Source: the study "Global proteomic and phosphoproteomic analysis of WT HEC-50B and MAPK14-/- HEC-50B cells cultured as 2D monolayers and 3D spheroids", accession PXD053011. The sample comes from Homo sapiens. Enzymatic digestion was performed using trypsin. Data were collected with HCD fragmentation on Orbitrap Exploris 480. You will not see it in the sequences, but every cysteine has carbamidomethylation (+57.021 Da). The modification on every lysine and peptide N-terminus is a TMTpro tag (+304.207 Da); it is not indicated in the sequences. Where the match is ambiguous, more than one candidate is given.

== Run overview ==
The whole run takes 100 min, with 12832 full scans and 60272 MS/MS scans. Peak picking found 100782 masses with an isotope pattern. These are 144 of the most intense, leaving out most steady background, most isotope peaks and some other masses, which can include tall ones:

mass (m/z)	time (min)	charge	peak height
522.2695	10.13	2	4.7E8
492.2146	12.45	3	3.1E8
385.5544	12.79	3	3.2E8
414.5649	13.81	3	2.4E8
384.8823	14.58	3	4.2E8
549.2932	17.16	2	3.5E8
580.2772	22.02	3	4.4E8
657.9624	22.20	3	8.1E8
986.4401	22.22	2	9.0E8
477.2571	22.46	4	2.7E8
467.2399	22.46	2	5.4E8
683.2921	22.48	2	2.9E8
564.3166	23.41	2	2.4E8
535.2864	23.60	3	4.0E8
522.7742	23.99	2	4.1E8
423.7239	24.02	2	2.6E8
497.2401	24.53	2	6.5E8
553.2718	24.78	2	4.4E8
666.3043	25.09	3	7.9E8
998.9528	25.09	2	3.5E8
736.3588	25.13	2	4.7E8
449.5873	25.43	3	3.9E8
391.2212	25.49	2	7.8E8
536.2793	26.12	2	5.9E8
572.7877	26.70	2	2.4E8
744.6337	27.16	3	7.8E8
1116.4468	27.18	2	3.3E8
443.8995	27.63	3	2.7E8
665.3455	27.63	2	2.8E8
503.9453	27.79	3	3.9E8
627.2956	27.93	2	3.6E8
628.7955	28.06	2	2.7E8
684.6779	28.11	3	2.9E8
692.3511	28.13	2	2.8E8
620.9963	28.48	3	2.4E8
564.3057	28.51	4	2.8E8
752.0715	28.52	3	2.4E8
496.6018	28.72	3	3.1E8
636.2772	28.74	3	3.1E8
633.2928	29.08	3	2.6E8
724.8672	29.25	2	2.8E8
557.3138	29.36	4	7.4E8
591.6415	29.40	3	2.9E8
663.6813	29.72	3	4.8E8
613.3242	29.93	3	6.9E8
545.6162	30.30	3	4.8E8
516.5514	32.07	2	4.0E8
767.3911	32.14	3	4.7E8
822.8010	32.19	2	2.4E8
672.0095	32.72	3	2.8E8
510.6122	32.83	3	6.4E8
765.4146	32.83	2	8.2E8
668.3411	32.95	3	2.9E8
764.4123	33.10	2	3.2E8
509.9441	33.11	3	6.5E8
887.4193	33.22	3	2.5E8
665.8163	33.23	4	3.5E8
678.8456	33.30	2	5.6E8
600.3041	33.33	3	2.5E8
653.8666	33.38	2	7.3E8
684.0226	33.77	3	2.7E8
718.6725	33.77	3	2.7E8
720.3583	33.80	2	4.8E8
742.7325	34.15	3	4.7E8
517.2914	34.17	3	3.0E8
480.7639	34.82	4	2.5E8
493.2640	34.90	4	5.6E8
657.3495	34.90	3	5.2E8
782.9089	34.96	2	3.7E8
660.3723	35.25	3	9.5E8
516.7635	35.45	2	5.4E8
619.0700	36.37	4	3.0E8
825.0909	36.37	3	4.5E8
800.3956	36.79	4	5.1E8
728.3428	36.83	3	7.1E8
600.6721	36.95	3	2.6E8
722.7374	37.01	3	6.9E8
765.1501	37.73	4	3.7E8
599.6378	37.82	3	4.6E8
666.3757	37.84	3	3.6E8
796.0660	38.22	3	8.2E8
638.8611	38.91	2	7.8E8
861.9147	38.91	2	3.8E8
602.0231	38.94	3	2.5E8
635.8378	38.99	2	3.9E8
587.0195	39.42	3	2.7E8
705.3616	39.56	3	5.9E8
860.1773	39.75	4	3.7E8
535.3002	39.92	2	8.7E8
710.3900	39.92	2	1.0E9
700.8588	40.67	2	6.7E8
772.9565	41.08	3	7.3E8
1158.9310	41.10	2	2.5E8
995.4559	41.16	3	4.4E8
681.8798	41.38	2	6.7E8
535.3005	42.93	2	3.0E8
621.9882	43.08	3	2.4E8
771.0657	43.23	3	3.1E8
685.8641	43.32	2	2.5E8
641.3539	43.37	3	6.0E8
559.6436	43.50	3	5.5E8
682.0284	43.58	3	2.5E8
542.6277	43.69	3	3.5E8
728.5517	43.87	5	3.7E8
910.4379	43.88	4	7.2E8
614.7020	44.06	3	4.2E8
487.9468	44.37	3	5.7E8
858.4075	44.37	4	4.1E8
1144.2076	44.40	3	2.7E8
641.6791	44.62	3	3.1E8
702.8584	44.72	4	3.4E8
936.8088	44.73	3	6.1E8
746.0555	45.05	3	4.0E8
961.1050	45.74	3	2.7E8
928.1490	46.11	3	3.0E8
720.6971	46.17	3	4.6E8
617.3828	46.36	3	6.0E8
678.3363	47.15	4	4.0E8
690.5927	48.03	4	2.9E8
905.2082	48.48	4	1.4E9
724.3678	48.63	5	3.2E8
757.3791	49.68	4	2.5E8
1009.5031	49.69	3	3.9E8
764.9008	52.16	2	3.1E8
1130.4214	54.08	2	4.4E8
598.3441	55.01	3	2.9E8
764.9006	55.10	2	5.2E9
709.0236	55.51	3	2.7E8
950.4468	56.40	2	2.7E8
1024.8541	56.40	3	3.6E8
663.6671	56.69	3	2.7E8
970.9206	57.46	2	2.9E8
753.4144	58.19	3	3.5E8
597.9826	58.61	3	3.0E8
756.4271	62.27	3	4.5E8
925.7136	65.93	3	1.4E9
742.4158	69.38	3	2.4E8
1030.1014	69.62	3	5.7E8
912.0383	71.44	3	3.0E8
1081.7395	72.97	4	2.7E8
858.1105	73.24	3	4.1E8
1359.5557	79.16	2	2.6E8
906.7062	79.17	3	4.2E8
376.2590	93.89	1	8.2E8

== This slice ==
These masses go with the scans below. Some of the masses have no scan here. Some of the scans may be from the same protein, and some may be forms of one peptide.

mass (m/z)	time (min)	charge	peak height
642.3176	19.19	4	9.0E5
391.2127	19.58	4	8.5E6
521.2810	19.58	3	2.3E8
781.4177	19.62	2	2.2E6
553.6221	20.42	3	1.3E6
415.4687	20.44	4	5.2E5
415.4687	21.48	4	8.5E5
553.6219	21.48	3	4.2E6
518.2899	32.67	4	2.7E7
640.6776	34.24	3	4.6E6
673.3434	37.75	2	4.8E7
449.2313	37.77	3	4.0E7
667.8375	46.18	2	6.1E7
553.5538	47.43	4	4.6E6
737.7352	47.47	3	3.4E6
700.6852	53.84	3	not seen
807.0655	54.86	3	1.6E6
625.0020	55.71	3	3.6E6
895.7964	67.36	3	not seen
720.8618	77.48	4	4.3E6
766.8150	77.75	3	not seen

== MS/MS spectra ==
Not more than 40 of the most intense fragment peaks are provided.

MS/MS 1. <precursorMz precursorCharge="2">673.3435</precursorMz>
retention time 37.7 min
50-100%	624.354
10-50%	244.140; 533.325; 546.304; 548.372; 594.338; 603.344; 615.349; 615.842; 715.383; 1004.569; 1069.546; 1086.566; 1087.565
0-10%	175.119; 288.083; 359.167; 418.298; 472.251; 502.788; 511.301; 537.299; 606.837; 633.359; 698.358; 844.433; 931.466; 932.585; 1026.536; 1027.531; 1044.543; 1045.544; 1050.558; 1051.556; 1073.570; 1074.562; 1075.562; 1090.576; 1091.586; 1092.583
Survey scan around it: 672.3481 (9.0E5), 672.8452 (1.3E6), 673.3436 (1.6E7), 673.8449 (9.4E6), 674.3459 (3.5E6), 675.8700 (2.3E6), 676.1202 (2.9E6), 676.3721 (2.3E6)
Proposed sequence: IDSLRDS[Phospho]R, probability 99%
Protein: Serine/arginine repetitive matrix protein 2 (SRRM2, Q9UQ35)
Peaks accounted for: 624.354 is p-H3PO4²⁺; 244.140 is y2-H3PO4; 1004.569 is b6; 533.325 is b2; 715.383 is y6-H3PO4; 502.788 is b6²⁺; 175.119 is y1; 537.299 is b7-H3PO4²⁺; 359.167 is y3-H3PO4; 418.298 is b1; 472.251 is internal DSLR

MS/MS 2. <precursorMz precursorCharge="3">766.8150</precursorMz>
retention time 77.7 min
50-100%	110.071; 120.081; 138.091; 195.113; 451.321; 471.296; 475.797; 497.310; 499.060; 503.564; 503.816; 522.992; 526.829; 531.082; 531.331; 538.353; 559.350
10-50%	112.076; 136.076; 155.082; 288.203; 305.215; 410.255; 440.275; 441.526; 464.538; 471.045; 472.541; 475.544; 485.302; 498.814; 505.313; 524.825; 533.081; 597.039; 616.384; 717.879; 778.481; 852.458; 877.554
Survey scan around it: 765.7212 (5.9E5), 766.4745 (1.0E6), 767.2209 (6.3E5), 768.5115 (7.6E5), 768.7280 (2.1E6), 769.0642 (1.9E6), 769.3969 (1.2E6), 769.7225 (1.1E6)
Proposed sequence: unassigned

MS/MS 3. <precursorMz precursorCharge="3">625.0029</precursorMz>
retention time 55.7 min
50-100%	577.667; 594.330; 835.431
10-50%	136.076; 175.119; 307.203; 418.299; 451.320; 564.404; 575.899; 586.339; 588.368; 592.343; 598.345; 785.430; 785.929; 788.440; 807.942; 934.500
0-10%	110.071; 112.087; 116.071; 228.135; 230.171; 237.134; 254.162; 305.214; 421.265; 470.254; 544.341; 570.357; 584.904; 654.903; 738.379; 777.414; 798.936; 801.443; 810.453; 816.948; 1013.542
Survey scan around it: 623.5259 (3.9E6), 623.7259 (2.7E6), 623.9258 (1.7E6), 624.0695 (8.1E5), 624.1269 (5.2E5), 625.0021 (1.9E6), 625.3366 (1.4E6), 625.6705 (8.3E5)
Proposed sequence: LTS[Phospho]PRVPLSAYER, probability 98%
Protein: Serine/arginine repetitive matrix protein 2 (SRRM2, Q9UQ35)
Peaks accounted for: 594.330 is y10²⁺; 835.431 is y7; 588.368 is b3-H3PO4; 175.119 is y1; 592.343 is p-H3PO4³⁺; 934.500 is y8; 418.299 is b1; 785.430 is b11²⁺; 136.076 is imm Y; 112.087 is imm R-NH3; 254.162 is internal PR; 305.214 is intact tag; 654.903 is b10-H3PO4²⁺; 421.265 is b5-H3PO4²⁺; 470.254 is b5²⁺; 738.379 is y6

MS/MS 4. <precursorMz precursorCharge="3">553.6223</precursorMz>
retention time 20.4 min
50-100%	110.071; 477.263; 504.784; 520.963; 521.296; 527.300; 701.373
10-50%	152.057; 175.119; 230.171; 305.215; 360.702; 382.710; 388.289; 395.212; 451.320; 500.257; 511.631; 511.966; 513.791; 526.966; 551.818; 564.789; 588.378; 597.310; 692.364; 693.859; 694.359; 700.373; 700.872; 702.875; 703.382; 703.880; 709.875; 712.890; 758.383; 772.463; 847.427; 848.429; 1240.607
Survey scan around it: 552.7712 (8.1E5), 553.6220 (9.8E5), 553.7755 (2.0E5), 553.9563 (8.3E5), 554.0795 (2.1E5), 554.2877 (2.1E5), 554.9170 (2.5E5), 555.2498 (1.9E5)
Proposed sequence: GDSRS[Phospho]PSHK, probability 98%
Protein: Serine/arginine repetitive matrix protein 2 (SRRM2, Q9UQ35)
Peaks accounted for: 110.071 is imm H; 477.263 is b2; 521.296 is p-H3PO4³⁺ iso1; 520.963 is p-H3PO4³⁺; 395.212 is b5-H3PO4²⁺; 772.463 is y4; 451.320 is y1; 305.215 is intact tag; 588.378 is y2; 360.702 is b4²⁺

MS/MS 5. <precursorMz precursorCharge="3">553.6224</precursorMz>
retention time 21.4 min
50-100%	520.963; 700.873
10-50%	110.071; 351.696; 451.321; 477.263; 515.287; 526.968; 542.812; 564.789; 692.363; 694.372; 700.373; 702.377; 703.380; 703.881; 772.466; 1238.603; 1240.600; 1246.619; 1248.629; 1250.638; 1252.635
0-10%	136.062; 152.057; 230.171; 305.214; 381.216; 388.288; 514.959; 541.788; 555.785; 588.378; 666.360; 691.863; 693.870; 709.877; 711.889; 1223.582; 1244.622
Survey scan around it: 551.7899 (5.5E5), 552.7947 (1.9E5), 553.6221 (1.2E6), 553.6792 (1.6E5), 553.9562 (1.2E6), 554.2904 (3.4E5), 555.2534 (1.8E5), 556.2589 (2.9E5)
Same precursor as scan 4. A modification may sit on another residue here, which would move the fragments between the two sites. Recurring here: scan 4's b2, y1, y2 and y4.
Proposed sequence: GDS[Phospho]RSPSHK, probability 85%; alternatively GDSRS[Phospho]PSHK, probability 10%
Protein: Serine/arginine repetitive matrix protein 2 (SRRM2, Q9UQ35)
Peaks accounted for (top candidate): 520.963 is p-H3PO4³⁺; 702.377 is b4-H3PO4; 477.263 is b2; 451.321 is y1; 542.812 is y7-H3PO4²⁺; 110.071 is imm H; 351.696 is b4-H3PO4²⁺; 772.466 is y4; 305.214 is intact tag; 588.378 is y2; 555.785 is b8-H3PO4²⁺

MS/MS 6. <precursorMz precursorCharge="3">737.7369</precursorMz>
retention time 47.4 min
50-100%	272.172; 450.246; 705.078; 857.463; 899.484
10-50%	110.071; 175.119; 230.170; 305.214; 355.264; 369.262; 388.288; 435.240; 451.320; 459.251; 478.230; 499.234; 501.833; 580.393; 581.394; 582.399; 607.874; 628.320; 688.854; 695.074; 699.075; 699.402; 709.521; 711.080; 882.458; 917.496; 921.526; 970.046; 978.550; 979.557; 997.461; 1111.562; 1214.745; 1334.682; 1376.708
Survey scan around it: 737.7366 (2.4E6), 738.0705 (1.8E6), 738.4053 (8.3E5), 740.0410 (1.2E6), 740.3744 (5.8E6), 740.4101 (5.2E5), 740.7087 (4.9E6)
Proposed sequence: KPPAPDPFARSS[Phospho]PR, probability 85%; alternatively KPPAPDPFARS[Phospho]SPR, probability 5%
Protein: Rho-associated protein kinase 2 (ROCK2, O75116)
Peaks accounted for (top candidate): 272.172 is y2; 899.484 is y8-H3PO4; 450.246 is y8-H3PO4²⁺; 705.078 is p-H3PO4³⁺; 607.874 is b6²⁺; 997.461 is y8; 478.230 is internal PPAPD; 369.262 is b1²⁺; 501.833 is b4²⁺; 305.214 is intact tag; 175.119 is y1; 1376.708 is y13-H3PO4; 1214.745 is b6; 688.854 is y13-H3PO4²⁺; 709.521 is a1; 1111.562 is y10-H3PO4; 499.234 is y8²⁺; 921.526 is b12-H3PO4²⁺

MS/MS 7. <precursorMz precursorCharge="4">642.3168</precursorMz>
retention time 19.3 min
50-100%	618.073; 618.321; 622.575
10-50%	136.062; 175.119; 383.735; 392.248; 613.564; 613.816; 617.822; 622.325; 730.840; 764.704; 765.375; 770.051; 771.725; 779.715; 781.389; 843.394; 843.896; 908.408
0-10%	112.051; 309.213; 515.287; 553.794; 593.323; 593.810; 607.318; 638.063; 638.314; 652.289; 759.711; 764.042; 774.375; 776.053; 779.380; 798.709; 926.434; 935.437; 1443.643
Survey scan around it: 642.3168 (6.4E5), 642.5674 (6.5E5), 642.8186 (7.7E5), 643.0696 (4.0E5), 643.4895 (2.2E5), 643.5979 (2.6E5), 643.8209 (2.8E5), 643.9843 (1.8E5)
Proposed sequence: RRPS[Phospho]PQPSPRDQQSSSSER, probability 90%
Protein: Serine/arginine repetitive matrix protein 2 (SRRM2, Q9UQ35)
Peaks accounted for: 618.073 is p-H3PO4⁴⁺ iso1; 618.321 is p-H3PO4⁴⁺ iso2; 617.822 is p-H3PO4⁴⁺; 843.896 is y15²⁺ iso1; 843.394 is y15²⁺; 392.248 is b4-H3PO4²⁺; 175.119 is y1; 730.840 is y13²⁺; 908.408 is y8; 553.794 is b6²⁺; 638.063 is p-NH3⁴⁺; 652.289 is y6; 593.810 is b7-NH3²⁺; 638.314 is p-NH3⁴⁺ iso1; 926.434 is y17-H3PO4²⁺; 309.213 is b2²⁺; 1443.643 is y13-NH3

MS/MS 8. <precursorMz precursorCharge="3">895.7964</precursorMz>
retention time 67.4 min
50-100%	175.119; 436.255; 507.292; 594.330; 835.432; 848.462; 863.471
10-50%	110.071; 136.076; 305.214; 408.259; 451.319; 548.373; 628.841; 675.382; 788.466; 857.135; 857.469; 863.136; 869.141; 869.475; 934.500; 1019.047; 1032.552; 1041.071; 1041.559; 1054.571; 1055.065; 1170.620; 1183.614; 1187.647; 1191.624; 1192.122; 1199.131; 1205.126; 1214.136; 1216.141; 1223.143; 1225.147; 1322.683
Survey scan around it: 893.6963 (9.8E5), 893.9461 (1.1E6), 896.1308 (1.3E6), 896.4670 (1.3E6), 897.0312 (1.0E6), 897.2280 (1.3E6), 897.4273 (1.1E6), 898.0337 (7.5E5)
Relative to scan 3, this peptide measures about 812.38 Da heavier. Recurring here: that scan's y1, y7, y8 and y10²⁺. Shifted by that mass, divided by the ion's charge: scan 3's b11²⁺ to 1191.624 (b20²⁺ here).
Proposed sequence: MAPALSGANLTS[Phospho]PRVPLSAYER, probability 90%
Protein: Serine/arginine repetitive matrix protein 2 (SRRM2, Q9UQ35)
Peaks accounted for: 594.330 is y10²⁺; 863.471 is p-H3PO4³⁺ iso1; 507.292 is b2; 175.119 is y1; 436.255 is b1; 835.432 is y7; 1192.122 is b20²⁺ iso1; 863.136 is p-H3PO4³⁺; 675.382 is b4; 305.214 is intact tag; 934.500 is y8; 1191.624 is b20²⁺; 136.076 is imm Y; 788.466 is b5; 408.259 is a1; 1170.620 is y10-NH3; 1187.647 is y10; 1041.071 is y20-H3PO4²⁺; 628.841 is y11-H3PO4²⁺

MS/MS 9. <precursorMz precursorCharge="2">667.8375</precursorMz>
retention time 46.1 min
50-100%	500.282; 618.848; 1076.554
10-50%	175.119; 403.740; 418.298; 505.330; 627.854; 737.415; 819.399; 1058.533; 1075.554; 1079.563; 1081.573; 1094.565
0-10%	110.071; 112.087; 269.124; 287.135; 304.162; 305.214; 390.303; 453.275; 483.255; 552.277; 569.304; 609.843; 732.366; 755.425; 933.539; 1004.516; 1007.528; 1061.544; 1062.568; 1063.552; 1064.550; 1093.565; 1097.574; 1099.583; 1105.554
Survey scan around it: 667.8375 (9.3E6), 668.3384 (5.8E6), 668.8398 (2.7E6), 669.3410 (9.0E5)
Proposed sequence: LSYS[Phospho]PVER, probability 99%
Protein: Serine/arginine repetitive matrix protein 2 (SRRM2, Q9UQ35)
Peaks accounted for: 618.848 is p-H3PO4²⁺; 500.282 is y4; 175.119 is y1; 737.415 is b4-H3PO4; 418.298 is b1; 505.330 is b2; 819.399 is y7-H3PO4; 305.214 is intact tag; 304.162 is y2; 390.303 is a1; 933.539 is b6-H3PO4; 569.304 is y5-H3PO4; 483.255 is y4-NH3; 287.135 is y2-NH3; 732.366 is y6-H3PO4; 112.087 is imm R-NH3

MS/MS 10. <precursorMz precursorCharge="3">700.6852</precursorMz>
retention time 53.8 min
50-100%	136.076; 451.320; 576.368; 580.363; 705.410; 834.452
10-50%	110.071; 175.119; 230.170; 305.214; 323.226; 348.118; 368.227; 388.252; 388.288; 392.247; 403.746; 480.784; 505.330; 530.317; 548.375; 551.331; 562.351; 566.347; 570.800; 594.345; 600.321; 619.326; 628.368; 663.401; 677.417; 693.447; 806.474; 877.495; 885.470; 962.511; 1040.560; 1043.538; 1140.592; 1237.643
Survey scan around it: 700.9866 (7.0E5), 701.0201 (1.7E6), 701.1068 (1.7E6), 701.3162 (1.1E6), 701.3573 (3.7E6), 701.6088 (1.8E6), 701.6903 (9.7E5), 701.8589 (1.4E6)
Proposed sequence: SIAEEQYS[Phospho]DLEK, probability 99%
Protein: Rho-associated protein kinase 2 (ROCK2, O75116)
Peaks accounted for: 451.320 is y1; 705.410 is b4; 580.363 is y2; 576.368 is b3; 834.452 is b5; 136.076 is imm Y; 505.330 is b2; 962.511 is b6; 305.214 is intact tag; 693.447 is y3; 392.247 is b1; 562.351 is y2-H2O; 1040.560 is y6-H3PO4; 877.495 is y5-H3PO4; 677.417 is a4; 548.375 is a3

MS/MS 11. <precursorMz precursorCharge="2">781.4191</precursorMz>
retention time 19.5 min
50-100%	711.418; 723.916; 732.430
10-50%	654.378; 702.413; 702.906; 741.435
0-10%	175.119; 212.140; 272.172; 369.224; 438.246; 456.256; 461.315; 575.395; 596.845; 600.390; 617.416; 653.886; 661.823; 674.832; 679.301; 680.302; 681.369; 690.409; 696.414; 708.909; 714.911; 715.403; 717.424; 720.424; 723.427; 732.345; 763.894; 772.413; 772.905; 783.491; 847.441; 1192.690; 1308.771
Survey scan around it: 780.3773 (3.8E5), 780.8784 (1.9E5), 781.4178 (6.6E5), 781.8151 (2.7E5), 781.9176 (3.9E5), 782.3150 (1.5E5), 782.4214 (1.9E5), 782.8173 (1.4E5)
Proposed sequence: RRPS[Phospho]PQPSPR, probability 99%
Protein: Serine/arginine repetitive matrix protein 2 (SRRM2, Q9UQ35)
Peaks accounted for: 732.430 is p-H3PO4²⁺; 681.369 is y6; 438.246 is y4-H2O; 272.172 is y2; 847.441 is y8-H3PO4; 772.905 is p-NH3²⁺; 783.491 is b4-H3PO4; 175.119 is y1; 617.416 is b2; 772.413 is p-H2O²⁺; 456.256 is y4; 596.845 is b8-H3PO4²⁺; 461.315 is b1; 1192.690 is b8-H3PO4; 600.390 is b2-NH3

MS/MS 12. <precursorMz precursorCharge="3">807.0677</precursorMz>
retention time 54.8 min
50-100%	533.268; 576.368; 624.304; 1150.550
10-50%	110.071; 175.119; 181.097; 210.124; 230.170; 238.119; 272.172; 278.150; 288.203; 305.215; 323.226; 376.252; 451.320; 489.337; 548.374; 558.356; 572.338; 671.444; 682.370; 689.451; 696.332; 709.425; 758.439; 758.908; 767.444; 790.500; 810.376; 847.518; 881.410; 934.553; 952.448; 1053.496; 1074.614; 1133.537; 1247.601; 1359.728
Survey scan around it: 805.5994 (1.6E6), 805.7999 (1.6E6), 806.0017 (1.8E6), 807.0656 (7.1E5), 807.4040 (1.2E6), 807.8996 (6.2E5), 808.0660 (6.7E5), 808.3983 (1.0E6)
Proposed sequence: ALSLTGSGT[Phospho]PPTAANYPSSSR, probability 90%; alternatively ALSLTGS[Phospho]GTPPTAANYPSSSR, probability 5%
Protein: Serine/arginine repetitive matrix protein 2 (SRRM2, Q9UQ35)
Peaks accounted for (top candidate): 1150.550 is y11; 533.268 is y5; 576.368 is b3; 624.304 is y12²⁺; 1074.614 is b9-H3PO4; 881.410 is y8; 689.451 is b4; 376.252 is b1; 1247.601 is y12; 952.448 is y9; 790.500 is b5; 1053.496 is y10; 489.337 is b2; 810.376 is y7; 696.332 is y6; 305.215 is intact tag; 175.119 is y1; 548.374 is a3; 558.356 is b3-H2O; 847.518 is b6; 934.553 is b7; 671.444 is b4-H2O

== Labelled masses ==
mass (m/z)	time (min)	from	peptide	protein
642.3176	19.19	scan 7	RRPS[Phospho]PQPSPRDQQSSSSER	SRRM2
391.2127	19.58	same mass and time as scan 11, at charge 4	RRPS[Phospho]PQPSPR	SRRM2
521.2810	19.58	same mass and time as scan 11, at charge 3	RRPS[Phospho]PQPSPR	SRRM2
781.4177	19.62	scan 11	RRPS[Phospho]PQPSPR	SRRM2
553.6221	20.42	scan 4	GDSRS[Phospho]PSHK	SRRM2
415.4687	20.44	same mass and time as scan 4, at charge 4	GDSRS[Phospho]PSHK	SRRM2
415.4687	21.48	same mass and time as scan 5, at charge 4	GDS[Phospho]RSPSHK (site uncertain)	SRRM2
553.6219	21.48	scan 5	GDS[Phospho]RSPSHK (site uncertain)	SRRM2
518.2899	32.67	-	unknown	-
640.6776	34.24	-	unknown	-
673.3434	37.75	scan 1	IDSLRDS[Phospho]R	SRRM2
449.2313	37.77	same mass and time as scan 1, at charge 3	IDSLRDS[Phospho]R	SRRM2
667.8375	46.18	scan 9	LSYS[Phospho]PVER	SRRM2
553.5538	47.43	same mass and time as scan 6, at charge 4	KPPAPDPFARSS[Phospho]PR (site uncertain)	ROCK2
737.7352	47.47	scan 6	KPPAPDPFARSS[Phospho]PR (site uncertain)	ROCK2
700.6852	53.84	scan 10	SIAEEQYS[Phospho]DLEK	ROCK2
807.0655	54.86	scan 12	ALSLTGSGT[Phospho]PPTAANYPSSSR (site uncertain)	SRRM2
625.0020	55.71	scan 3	LTS[Phospho]PRVPLSAYER	SRRM2
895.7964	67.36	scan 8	MAPALSGANLTS[Phospho]PRVPLSAYER	SRRM2
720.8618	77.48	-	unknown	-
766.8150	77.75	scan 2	unknown	-

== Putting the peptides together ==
- Scans 1, 3, 4, 5, 7, 8, 9, 11 and 12: 8 peptides of Serine/arginine repetitive matrix protein 2 (SRRM2, Q9UQ35). These scans cover residues 2308-2328, 2371-2392, 2682-2689, 2691-2717 and 2725-2733 of its 2752 residues.
- Scans 6 and 10: 2 peptides of Rho-associated protein kinase 2 (ROCK2, O75116). These scans cover residues 930-941 and 1351-1364 of its 1388 residues.